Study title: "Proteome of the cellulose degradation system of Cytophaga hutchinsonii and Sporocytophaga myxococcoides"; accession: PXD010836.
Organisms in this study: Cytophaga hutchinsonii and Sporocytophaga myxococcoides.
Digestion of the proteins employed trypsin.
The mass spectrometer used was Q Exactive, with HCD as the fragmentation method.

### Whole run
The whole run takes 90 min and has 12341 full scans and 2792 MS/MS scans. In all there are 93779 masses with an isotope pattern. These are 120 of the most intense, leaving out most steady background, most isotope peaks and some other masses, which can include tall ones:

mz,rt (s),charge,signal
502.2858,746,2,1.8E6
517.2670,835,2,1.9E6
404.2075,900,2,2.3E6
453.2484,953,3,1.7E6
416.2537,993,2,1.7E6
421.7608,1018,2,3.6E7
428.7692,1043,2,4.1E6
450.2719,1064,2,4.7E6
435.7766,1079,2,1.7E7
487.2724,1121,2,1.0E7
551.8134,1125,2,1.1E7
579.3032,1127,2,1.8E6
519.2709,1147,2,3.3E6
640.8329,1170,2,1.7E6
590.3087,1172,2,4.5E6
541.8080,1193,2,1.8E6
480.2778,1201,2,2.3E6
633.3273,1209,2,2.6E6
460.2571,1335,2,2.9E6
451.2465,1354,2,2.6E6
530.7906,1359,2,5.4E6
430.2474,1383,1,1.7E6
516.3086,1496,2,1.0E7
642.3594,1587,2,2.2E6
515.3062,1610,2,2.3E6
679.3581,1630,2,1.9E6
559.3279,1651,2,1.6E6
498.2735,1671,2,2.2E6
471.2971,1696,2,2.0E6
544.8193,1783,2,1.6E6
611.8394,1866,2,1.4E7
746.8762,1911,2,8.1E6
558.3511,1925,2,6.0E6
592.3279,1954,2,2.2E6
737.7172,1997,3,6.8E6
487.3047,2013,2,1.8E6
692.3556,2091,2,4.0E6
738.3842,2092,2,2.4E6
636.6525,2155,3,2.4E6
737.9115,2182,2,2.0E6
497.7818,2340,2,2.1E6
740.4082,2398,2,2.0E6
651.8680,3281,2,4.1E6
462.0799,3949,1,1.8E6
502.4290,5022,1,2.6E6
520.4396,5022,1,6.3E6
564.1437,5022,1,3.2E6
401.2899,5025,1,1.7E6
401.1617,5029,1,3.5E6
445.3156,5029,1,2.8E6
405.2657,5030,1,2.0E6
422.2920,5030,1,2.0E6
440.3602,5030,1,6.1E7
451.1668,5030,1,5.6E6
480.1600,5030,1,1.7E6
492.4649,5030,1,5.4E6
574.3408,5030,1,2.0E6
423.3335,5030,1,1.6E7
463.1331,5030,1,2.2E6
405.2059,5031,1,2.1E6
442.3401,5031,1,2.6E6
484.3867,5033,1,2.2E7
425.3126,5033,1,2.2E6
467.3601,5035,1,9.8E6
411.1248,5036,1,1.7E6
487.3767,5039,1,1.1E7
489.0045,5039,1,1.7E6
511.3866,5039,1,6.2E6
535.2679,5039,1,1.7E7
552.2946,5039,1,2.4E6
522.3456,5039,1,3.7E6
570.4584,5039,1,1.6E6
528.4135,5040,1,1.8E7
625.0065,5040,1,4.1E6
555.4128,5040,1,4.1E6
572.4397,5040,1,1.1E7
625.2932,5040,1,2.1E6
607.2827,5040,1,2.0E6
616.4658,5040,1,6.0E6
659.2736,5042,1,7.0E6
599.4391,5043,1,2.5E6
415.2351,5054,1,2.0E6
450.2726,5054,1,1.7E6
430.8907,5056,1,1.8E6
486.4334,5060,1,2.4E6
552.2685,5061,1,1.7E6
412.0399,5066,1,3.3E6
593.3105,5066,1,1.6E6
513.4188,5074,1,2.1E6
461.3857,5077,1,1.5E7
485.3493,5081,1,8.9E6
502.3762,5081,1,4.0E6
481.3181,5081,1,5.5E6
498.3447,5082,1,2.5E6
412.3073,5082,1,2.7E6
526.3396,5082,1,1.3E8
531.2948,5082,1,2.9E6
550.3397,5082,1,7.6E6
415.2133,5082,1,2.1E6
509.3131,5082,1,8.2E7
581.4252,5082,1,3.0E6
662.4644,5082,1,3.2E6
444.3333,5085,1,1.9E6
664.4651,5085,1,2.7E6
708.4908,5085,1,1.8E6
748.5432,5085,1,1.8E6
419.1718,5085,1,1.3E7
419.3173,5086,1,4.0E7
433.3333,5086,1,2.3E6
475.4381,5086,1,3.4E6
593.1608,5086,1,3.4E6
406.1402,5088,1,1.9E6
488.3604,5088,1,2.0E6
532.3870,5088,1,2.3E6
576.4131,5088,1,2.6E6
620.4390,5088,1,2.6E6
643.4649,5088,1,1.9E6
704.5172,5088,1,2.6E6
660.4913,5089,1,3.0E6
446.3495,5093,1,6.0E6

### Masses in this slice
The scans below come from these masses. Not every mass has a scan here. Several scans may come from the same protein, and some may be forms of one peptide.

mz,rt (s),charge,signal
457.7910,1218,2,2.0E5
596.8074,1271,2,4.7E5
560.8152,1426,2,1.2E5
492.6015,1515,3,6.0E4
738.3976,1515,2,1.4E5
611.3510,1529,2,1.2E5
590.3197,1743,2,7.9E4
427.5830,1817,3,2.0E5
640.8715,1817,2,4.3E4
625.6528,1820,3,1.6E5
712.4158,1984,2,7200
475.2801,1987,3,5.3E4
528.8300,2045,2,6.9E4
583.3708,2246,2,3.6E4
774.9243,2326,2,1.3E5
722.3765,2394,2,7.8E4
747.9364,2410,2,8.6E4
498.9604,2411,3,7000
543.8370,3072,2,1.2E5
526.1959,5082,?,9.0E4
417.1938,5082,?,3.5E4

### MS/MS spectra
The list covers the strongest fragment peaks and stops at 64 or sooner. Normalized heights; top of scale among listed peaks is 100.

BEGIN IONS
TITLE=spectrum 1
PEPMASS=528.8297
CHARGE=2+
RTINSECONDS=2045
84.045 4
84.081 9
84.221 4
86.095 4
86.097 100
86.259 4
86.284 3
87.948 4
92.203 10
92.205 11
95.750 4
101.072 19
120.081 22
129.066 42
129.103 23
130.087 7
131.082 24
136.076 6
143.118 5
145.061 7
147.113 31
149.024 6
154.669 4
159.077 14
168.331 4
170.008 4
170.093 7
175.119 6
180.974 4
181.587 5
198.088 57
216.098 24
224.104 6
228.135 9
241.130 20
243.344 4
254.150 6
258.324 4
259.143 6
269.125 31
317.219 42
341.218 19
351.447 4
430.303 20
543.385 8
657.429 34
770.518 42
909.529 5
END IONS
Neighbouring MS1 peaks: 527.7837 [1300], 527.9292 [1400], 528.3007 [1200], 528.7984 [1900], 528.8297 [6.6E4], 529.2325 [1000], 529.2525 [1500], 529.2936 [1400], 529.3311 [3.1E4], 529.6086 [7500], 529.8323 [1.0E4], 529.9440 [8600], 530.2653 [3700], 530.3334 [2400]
Matched peaks: 84.081 imm. K-NH3, 86.097 imm. L/I, 101.072 a2, 129.066 b2, 129.103 y1-H2O, 130.087 y1-NH3, 131.082 internal SA-CO, 145.061 internal GS, 147.113 y1, 159.077 internal SA, 198.088 b3-H2O, 216.098 b3, 228.135 internal LN, 269.125 b4-H2O, 317.219 y3, 341.218 internal LNL, 430.303 y4, 543.385 y5, 657.429 y6, 770.518 y7
Top hit: AGSALNLIGLK
Chance of being right: 0.99
Source protein: Aconitate hydratase A (MYP_4763, A0A098LN25)

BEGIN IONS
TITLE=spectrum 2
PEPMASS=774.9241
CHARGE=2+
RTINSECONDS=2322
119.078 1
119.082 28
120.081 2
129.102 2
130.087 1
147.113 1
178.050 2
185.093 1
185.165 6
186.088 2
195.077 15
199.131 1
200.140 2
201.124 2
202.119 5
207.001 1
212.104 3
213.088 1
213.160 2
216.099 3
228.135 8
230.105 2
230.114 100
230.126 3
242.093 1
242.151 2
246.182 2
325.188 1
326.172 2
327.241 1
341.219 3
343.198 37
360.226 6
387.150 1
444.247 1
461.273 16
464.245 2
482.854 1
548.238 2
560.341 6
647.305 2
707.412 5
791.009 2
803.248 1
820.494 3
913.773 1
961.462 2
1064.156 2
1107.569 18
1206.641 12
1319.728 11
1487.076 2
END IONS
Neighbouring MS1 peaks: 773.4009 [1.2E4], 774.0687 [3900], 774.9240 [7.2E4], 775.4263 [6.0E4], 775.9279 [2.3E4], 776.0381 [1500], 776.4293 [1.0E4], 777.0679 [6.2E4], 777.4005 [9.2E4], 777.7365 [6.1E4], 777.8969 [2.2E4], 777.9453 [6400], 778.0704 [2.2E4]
Matched peaks: 120.081 imm. F, 129.102 y1-H2O, 130.087 y1-NH3, 147.113 y1, 185.165 internal LV-CO, 201.124 internal VT, 202.119 a2, 212.104 b2-H2O, 213.088 b2-NH3, 213.160 internal LV, 216.099 internal TN, 230.114 b2, 242.151 internal QL, 246.182 y2, 325.188 b3-H2O, 326.172 b3-NH3, 341.219 internal QLV, 343.198 b3, 360.226 y3, 387.150 internal VGDD, 444.247 y4-NH3, 461.273 y4, 560.341 y5, 707.412 y6, 820.494 y7, 1107.569 y10, 1206.641 y11, 1319.728 y12
Top hit: TQLVGDDLFVTNVK
Chance of being right: 0.99
Source protein: Enolase (eno, A0A098LCE6)

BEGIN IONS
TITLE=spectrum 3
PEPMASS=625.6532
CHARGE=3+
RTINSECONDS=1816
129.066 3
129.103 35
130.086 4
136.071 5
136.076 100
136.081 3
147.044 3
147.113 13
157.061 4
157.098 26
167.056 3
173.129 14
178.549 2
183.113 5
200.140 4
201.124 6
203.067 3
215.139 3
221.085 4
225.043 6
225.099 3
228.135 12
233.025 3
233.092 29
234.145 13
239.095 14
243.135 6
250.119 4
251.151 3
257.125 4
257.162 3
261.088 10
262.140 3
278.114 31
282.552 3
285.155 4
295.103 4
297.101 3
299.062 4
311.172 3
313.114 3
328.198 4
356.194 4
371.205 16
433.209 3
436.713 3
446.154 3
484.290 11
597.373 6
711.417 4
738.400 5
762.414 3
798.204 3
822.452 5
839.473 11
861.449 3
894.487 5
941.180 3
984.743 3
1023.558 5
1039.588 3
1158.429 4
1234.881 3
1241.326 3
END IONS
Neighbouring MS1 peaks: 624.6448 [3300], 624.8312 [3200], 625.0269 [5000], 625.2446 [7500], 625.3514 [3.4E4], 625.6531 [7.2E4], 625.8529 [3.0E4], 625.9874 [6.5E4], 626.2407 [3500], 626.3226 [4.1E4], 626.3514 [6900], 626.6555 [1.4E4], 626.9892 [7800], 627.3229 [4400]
Matched peaks: 129.103 y1-H2O, 130.086 y1-NH3, 136.076 imm. Y, 147.113 y1, 173.129 internal LS-CO, 183.113 internal LS-H2O, 200.140 internal NL-CO, 201.124 internal LS, 203.067 internal SN[Deamidated], 225.099 internal HS, 228.135 internal NL, 234.145 y2, 250.119 a2, 251.151 internal LH, 261.088 b2-NH3, 278.114 b2, 356.194 internal IQN, 371.205 y3, 446.154 internal SN[Deamidated]EN, 484.290 y4, 597.373 y5, 711.417 y6, 822.452 y7-NH3, 839.473 y7, 1039.588 y9
Top hit: YNLSN[Deamidated]ENSIQNILHSK
Chance of being right: 0.45
Also possible: YNLSNEN[Deamidated]SIQNILHSK (0.35); YNLSNENSIQNILHSK selected as M+1 (0.10)
Source protein: Uncharacterized protein (MYP_1565, A0A098LD51)

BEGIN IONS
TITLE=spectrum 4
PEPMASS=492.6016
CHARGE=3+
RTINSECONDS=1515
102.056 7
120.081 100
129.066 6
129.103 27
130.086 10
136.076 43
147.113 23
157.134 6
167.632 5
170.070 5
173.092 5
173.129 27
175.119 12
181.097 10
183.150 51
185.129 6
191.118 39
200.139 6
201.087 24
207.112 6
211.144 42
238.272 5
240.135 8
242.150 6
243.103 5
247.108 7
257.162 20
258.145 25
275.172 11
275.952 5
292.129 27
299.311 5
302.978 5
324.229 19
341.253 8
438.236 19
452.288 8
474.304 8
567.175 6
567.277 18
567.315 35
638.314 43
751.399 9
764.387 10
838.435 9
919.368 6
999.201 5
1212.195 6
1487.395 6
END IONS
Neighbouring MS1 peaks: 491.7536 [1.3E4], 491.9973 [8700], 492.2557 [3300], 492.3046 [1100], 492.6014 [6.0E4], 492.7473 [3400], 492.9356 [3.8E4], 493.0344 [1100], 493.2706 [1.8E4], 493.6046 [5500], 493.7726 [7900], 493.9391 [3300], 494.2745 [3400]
Matched peaks: 102.056 imm. E, 129.103 y1-H2O, 130.086 y1-NH3, 136.076 imm. Y, 147.113 y1, 157.134 internal LA-CO, 173.092 internal AE-CO, 183.150 a2, 185.129 internal LA, 201.087 internal AE, 211.144 b2, 242.150 internal IQ, 257.162 y2-H2O, 258.145 y2-NH3, 275.172 y2, 292.129 internal YQ, 324.229 b3, 438.236 y3, 452.288 b4, 567.277 y4, 567.315 b5, 638.314 y5, 751.399 y6, 838.435 y7
Top hit: PIIQDASLAEYQK
Chance of being right: 0.99
Source protein: Molybdopterin oxidoreductase (MYP_4752, A0A098LMC4)

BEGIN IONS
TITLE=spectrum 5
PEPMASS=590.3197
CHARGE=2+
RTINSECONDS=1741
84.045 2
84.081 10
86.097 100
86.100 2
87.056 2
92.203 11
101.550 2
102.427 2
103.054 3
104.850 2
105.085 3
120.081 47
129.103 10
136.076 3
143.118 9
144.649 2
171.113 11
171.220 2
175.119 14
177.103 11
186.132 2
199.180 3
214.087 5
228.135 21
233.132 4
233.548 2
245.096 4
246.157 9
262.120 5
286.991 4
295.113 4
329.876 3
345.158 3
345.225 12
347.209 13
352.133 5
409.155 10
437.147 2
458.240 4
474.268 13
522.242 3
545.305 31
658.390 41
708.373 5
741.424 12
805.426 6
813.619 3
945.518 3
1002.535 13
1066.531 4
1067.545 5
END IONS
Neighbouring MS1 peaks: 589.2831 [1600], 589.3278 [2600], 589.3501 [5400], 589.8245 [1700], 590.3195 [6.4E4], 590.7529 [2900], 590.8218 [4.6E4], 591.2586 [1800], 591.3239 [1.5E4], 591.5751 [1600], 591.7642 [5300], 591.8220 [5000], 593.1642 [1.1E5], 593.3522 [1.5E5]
Matched peaks: 84.045 imm. E-H2O, 86.097 imm. L/I, 120.081 imm. F, 143.118 a2, 171.113 b2, 175.119 y1, 228.135 b3, 246.157 y2, 262.120 internal GGF, 295.113 internal FM[Oxidation], 345.225 y3, 352.133 internal GFM[Oxidation], 409.155 internal GGFM[Oxidation], 458.240 b5-CH4SO, 474.268 y4, 522.242 b5, 545.305 y5, 658.390 y6, 741.424 y7-CH4SO, 805.426 y7, 945.518 y9-CH4SO, 1002.535 y10-CH4SO, 1066.531 y10
Top hit: IGGFM[Oxidation]IAEVAR
Chance of being right: 0.95
Source protein: Aminopeptidase (yhfE, A0A6N4SMX8, Cytophaga hutchinsonii)

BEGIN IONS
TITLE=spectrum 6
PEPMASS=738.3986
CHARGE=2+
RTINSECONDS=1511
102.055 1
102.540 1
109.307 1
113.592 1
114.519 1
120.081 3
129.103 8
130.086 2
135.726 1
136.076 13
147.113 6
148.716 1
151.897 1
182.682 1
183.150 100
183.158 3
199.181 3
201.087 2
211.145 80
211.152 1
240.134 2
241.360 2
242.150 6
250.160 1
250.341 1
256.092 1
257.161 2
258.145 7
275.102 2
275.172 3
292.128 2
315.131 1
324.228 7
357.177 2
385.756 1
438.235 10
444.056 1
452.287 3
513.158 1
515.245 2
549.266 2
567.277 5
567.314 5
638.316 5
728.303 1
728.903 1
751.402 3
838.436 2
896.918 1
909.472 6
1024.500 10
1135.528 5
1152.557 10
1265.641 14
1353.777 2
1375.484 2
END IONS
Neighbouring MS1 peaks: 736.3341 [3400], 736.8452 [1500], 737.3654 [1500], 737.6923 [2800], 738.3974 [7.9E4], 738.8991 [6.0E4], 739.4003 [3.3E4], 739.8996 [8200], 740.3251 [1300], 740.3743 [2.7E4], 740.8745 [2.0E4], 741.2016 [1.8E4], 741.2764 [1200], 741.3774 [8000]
The same neutral mass as scan 4, at another charge and at about the same time. Shared peaks include that scan's b5, y1, y2, y3, y4, y5, y6 and y7.
Matched peaks: 102.055 imm. E, 129.103 y1-H2O, 130.086 y1-NH3, 136.076 imm. Y, 147.113 y1, 183.150 a2, 201.087 internal AE, 211.145 b2, 242.150 internal IQ, 257.161 y2-H2O, 258.145 y2-NH3, 275.172 y2, 292.128 internal YQ, 315.131 internal QDA, 324.228 b3, 357.177 internal IQD, 438.235 y3, 452.287 b4, 549.266 y4-H2O, 567.277 y4, 567.314 b5, 638.316 y5, 751.402 y6, 838.436 y7, 909.472 y8, 1024.500 y9, 1135.528 y10-NH3, 1152.557 y10, 1265.641 y11
Top hit: PIIQDASLAEYQK
Chance of being right: 0.99
Source protein: Molybdopterin oxidoreductase (MYP_4752, A0A098LMC4)

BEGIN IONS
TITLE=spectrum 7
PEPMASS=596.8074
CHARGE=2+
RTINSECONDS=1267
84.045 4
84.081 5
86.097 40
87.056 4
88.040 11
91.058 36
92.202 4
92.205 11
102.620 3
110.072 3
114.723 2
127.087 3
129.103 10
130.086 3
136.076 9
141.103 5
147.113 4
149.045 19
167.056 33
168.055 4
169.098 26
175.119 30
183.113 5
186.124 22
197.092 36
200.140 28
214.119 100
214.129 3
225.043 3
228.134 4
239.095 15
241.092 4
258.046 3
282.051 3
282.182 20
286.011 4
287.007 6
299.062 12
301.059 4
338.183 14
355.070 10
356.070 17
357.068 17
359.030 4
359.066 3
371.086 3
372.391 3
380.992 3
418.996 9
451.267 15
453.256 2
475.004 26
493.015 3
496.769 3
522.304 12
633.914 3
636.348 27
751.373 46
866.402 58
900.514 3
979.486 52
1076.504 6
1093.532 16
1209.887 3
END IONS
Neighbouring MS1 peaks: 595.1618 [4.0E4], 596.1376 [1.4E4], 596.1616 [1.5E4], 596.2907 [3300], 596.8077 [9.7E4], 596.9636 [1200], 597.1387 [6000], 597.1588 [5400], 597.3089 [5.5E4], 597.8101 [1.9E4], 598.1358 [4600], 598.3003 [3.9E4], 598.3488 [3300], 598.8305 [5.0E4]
Matched peaks: 86.097 imm. L/I, 87.056 imm. N, 88.040 imm. D, 136.076 imm. Y, 175.119 y1, 186.124 a2, 197.092 b2-NH3, 200.140 internal NL-CO, 214.119 b2, 228.134 internal NL, 338.183 y2, 451.267 y3, 522.304 y4, 636.348 y5, 751.373 y6, 866.402 y7, 979.486 y8, 1076.504 y9-NH3, 1093.532 y9
Top hit: VNLDDNALYR
Chance of being right: 0.99
Source protein: Succinate--CoA ligase [ADP-forming] subunit beta (sucC, A0A098LLB7)

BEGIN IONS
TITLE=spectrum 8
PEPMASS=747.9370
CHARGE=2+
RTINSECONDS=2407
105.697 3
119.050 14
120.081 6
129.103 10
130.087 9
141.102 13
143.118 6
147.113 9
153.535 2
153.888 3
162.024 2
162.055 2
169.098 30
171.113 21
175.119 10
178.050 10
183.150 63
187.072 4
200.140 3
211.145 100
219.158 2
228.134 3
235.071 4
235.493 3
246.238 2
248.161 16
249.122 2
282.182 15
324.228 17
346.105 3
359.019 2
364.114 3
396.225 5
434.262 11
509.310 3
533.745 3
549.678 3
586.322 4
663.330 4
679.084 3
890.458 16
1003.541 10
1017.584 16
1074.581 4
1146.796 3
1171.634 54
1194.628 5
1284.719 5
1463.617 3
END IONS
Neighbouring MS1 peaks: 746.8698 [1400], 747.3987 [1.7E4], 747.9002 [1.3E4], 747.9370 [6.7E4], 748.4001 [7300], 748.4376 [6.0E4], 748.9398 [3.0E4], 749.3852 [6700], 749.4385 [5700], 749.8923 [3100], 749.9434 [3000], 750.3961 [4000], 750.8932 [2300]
Matched peaks: 129.103 y1-H2O, 130.087 y1-NH3, 141.102 internal PA-CO, 147.113 y1, 169.098 internal PA, 183.150 a2, 200.140 internal IN-CO, 211.145 b2, 228.134 internal IN, 248.161 y2, 282.182 internal LPA, 324.228 b3, 396.225 internal PAIN, 434.262 y4, 509.310 internal PAINI, 586.322 y11^2+, 663.330 y6, 890.458 y8, 1003.541 y9, 1074.581 y10, 1171.634 y11, 1284.719 y12
Top hit: LPLPAININDSVTK
Chance of being right: 0.99
Source protein: Adenosylhomocysteinase (ahcY, A0A098LAY2)

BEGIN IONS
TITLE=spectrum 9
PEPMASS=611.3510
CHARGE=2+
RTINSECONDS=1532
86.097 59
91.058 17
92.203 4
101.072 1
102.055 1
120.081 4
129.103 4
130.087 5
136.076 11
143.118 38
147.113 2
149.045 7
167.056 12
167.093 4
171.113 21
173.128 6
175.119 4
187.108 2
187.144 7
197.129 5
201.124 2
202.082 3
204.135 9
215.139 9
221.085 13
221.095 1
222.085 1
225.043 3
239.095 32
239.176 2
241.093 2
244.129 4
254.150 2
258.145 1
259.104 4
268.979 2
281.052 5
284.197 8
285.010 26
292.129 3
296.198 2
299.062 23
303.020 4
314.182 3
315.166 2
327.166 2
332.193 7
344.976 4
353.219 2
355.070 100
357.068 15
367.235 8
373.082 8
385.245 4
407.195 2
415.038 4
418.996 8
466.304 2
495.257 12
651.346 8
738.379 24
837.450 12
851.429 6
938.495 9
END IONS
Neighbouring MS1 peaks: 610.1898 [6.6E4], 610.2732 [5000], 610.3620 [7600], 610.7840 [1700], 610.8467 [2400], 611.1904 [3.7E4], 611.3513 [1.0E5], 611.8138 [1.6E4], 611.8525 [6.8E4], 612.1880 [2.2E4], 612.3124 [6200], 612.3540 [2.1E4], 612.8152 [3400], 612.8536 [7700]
Matched peaks: 86.097 imm. L/I, 101.072 imm. Q, 129.103 y1-H2O, 130.087 y1-NH3, 136.076 imm. Y, 143.118 a2, 147.113 y1, 171.113 b2, 187.108 y2-NH3, 204.135 y2, 244.129 internal VSG, 284.197 b3, 314.182 y3-H2O, 315.166 y3-NH3, 332.193 y3, 367.235 b4-H2O, 385.245 b4, 407.195 internal SGVY, 466.304 b5-H2O, 495.257 y4, 651.346 y6, 738.379 y7, 837.450 y8, 938.495 y9
Top hit: GILTVSGVYQGK
Chance of being right: 0.99
Source protein: Secretion system C-terminal sorting domain-containing protein (MYP_538, A0A098LA75)

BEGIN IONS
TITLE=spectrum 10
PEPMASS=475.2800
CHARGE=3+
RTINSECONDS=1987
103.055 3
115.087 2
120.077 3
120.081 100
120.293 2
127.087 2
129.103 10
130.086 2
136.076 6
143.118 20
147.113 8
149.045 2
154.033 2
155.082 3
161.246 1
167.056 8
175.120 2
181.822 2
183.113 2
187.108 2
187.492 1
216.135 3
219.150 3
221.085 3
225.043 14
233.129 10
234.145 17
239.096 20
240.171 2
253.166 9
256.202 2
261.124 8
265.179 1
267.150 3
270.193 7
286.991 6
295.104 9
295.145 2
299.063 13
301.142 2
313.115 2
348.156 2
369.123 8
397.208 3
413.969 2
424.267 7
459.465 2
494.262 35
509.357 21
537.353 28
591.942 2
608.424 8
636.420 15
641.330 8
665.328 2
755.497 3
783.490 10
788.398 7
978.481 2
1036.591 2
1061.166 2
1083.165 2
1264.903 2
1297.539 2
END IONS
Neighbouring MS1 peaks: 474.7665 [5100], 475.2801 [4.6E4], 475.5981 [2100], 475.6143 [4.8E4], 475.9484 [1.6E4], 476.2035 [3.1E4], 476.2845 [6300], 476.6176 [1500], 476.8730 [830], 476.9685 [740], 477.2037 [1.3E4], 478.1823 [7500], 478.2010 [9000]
Matched peaks: 120.081 imm. F, 127.087 b2-NH3^2+, 129.103 y1-H2O, 130.086 y1-NH3, 136.076 imm. Y, 147.113 y1, 155.082 internal PG, 175.120 b3-H2O^2+, 216.135 y2-H2O, 233.129 internal PY-CO, 234.145 y2, 253.166 b2-NH3, 261.124 internal PY, 267.150 internal FF-CO, 270.193 b2, 295.145 internal FF, 348.156 internal PYS, 397.208 y3, 424.267 b4, 494.262 y4, 509.357 a5, 537.353 b5, 608.424 a6, 636.420 b6, 641.330 y5, 755.497 a7, 783.490 b7, 788.398 y6
Top hit: IRPGIVFFPYSK
Chance of being right: 0.99
Source protein: Uncharacterized protein (MYP_3603, A0A098LIU1)

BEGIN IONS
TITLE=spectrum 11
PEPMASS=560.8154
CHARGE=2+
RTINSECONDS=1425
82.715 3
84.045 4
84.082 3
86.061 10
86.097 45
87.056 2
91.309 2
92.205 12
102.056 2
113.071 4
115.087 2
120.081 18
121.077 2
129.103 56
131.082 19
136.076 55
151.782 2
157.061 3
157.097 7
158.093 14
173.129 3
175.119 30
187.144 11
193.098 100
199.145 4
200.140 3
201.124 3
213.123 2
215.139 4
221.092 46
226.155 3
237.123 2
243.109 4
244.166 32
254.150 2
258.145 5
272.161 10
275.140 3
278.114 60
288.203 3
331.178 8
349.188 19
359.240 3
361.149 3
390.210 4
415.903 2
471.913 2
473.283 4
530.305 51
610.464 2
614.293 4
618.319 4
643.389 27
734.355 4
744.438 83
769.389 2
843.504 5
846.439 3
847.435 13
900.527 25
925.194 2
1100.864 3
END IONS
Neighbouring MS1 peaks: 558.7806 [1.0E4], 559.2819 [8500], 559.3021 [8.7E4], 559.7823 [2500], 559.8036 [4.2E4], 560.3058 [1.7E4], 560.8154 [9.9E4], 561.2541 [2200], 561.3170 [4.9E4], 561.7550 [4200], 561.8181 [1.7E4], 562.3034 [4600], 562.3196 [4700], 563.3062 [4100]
Matched peaks: 86.097 imm. L/I, 87.056 imm. N, 129.103 internal GV-CO, 136.076 imm. Y, 157.097 internal GV, 158.093 y1-NH3, 173.129 internal VT-CO, 175.119 y1, 187.144 internal TI-CO, 193.098 a2, 201.124 internal VT, 215.139 internal TI, 221.092 b2, 243.109 internal GNA, 254.150 internal TIG-H2O, 258.145 internal GVT, 272.161 internal TIG, 278.114 b3, 288.203 y2, 359.240 y3, 473.283 y4, 530.305 y5, 643.389 y6, 744.438 y7, 843.504 y8, 900.527 y9
Top hit: GYGVTIGNALR
Chance of being right: 0.99
Source protein: DNA-directed RNA polymerase subunit alpha (rpoA, A0A098LAZ3)

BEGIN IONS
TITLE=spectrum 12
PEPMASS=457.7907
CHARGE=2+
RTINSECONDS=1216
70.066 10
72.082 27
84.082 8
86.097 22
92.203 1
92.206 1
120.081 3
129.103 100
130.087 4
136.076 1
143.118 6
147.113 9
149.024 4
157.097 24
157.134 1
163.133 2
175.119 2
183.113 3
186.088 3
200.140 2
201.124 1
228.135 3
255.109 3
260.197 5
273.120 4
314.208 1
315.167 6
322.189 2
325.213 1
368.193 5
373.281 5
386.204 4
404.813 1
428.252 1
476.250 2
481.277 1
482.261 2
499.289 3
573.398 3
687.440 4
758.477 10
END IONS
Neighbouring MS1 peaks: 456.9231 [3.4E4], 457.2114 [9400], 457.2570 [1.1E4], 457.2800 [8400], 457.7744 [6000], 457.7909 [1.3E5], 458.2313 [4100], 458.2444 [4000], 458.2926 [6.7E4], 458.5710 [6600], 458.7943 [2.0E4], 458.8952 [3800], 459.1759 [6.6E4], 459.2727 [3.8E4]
Matched peaks: 72.082 imm. V, 84.082 imm. K-NH3, 86.097 imm. L/I, 129.103 a2, 130.087 y1-NH3, 147.113 y1, 157.097 b2, 183.113 internal SI-H2O, 186.088 internal AN, 200.140 a3, 201.124 internal SI, 228.135 b3, 255.109 internal ANS-H2O, 260.197 y2, 273.120 internal ANS, 314.208 internal SIL, 315.167 internal NSI, 373.281 y3, 386.204 internal ANSI, 428.252 internal NSIL, 573.398 y5, 687.440 y6, 758.477 y7
Top hit: GVANSILIK
Chance of being right: 0.99
Source protein: Enolase (eno, A0A098LCE6)

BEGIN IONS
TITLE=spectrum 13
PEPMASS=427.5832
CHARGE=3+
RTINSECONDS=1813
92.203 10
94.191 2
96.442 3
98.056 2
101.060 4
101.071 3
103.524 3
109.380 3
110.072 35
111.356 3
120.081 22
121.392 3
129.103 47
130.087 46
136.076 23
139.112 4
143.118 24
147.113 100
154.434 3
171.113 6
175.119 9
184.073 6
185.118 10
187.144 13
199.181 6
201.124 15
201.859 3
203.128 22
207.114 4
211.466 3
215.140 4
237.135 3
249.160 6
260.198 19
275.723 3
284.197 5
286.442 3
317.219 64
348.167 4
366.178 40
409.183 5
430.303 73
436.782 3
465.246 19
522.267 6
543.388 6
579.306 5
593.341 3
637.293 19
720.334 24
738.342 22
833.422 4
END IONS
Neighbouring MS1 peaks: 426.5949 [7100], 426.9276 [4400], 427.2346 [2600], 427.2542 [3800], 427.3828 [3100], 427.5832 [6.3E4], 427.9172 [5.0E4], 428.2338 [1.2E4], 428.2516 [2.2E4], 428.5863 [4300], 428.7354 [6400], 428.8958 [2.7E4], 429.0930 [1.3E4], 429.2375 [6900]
Matched peaks: 110.072 imm. H, 129.103 y1-H2O, 130.087 y1-NH3, 143.118 internal IG-CO, 147.113 y1, 171.113 internal IG, 187.144 internal TI-CO, 201.124 a2, 215.140 internal TI, 237.135 internal HV, 260.198 y2, 284.197 internal IIG, 317.219 y3, 348.167 b3-H2O, 366.178 b3, 409.183 internal HVGD, 430.303 y4, 465.246 b4, 522.267 b5, 543.388 y5, 637.293 b6, 720.334 b7-H2O, 738.342 b7, 833.422 b8-H2O
Top hit: DIHVGDTIIGIK
Chance of being right: 0.99
Source protein: argininosuccinate synthase (MYP_1176, A0A098LCQ4)

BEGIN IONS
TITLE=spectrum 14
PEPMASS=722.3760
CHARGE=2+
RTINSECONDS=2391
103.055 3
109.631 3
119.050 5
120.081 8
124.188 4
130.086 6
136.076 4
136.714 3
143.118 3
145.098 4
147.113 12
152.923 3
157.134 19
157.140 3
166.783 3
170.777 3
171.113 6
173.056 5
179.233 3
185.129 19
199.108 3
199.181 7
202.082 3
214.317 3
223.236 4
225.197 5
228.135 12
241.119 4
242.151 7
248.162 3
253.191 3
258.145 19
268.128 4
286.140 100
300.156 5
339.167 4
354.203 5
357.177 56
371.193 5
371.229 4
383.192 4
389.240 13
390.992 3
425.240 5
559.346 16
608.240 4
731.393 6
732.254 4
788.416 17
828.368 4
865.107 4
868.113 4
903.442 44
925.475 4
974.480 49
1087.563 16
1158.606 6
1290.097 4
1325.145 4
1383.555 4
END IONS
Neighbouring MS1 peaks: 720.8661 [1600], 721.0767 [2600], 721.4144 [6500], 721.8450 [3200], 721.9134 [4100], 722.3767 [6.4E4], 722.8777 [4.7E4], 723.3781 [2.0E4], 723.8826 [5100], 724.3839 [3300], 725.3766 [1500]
Matched peaks: 130.086 y1-NH3, 143.118 internal GL-CO, 147.113 y1, 157.134 internal LA-CO, 171.113 internal GL, 173.056 b2, 185.129 internal LA, 242.151 internal GLA, 258.145 a3, 268.128 b3-H2O, 286.140 b3, 300.156 internal LAN[Deamidated], 339.167 b4-H2O, 357.177 b4, 371.193 internal ALAN[Deamidated], 371.229 y3-H2O, 389.240 y3, 559.346 y5, 731.393 y7, 788.416 y8, 903.442 y9, 974.480 y10, 1087.563 y11, 1158.606 y12
Top hit: DGLALAN[Deamidated]GGDGIELK
Chance of being right: 0.99
Source protein: Uncharacterized protein (MYP_1033, A0A098LA90)

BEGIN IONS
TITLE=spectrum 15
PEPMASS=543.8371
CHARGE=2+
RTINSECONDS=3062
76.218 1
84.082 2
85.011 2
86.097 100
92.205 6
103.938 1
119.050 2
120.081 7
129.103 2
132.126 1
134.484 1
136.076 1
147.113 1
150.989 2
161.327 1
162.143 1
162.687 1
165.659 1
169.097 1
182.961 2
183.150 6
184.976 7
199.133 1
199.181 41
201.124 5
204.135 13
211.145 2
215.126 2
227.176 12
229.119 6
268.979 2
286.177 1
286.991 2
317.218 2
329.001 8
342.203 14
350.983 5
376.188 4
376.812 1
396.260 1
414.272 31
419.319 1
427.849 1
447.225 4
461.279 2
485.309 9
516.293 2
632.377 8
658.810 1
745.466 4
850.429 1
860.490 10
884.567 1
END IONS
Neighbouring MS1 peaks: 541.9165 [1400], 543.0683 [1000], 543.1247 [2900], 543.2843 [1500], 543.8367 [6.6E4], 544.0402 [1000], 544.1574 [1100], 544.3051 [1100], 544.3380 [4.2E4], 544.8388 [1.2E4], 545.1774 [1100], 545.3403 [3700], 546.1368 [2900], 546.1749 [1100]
Matched peaks: 84.082 imm. K-NH3, 86.097 imm. L/I, 120.081 imm. F, 129.103 y1-H2O, 147.113 y1, 169.097 internal AP, 183.150 internal PI-CO, 199.181 a2, 201.124 internal LD-CO, 204.135 y2, 211.145 internal PI, 227.176 b2, 229.119 internal LD, 317.218 y3, 342.203 b3, 376.188 internal DLF, 396.260 y4-H2O, 414.272 y4, 447.225 internal DLFA, 485.309 y5, 632.377 y6, 745.466 y7, 860.490 y8
Top hit: ILDLFAPIGK
Chance of being right: 0.99
Source protein: Transcription termination factor Rho (rho, A0A098LC51)

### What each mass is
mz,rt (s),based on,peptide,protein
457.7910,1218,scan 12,GVANSILIK,eno
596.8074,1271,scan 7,VNLDDNALYR,sucC
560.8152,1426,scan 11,GYGVTIGNALR,rpoA
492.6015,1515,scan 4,PIIQDASLAEYQK,Molybdopterin oxidoreductase (A0A098LMC4)
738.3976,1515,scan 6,PIIQDASLAEYQK,Molybdopterin oxidoreductase (A0A098LMC4)
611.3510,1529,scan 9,GILTVSGVYQGK,Secretion system C-terminal sorting domain-containing protein (A0A098LA75)
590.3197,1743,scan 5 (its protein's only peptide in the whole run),IGGFM[Oxidation]IAEVAR,yhfE (rests on one peptide)
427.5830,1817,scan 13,DIHVGDTIIGIK,argininosuccinate synthase (A0A098LCQ4)
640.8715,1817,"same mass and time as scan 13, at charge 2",DIHVGDTIIGIK,argininosuccinate synthase (A0A098LCQ4)
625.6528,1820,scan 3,YNLSN[Deamidated]ENSIQNILHSK (uncertain),Uncharacterized protein (A0A098LD51)
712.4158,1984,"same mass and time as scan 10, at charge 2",IRPGIVFFPYSK,Uncharacterized protein (A0A098LIU1)
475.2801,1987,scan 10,IRPGIVFFPYSK,Uncharacterized protein (A0A098LIU1)
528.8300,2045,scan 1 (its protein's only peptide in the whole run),AGSALNLIGLK,Aconitate hydratase A (A0A098LN25) (rests on one peptide)
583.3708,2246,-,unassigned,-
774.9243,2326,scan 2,TQLVGDDLFVTNVK,eno
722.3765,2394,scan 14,DGLALAN[Deamidated]GGDGIELK,Uncharacterized protein (A0A098LA90)
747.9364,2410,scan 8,LPLPAININDSVTK,ahcY
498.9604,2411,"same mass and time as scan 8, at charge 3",LPLPAININDSVTK,ahcY
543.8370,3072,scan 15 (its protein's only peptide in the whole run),ILDLFAPIGK,rho (rests on one peptide)
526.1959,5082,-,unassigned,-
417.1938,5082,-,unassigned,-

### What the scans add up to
- Scans 2 and 12: 2 peptides of Enolase (eno, A0A098LCE6). These scans cover residues 310-323 and 332-340 of its 428 residues.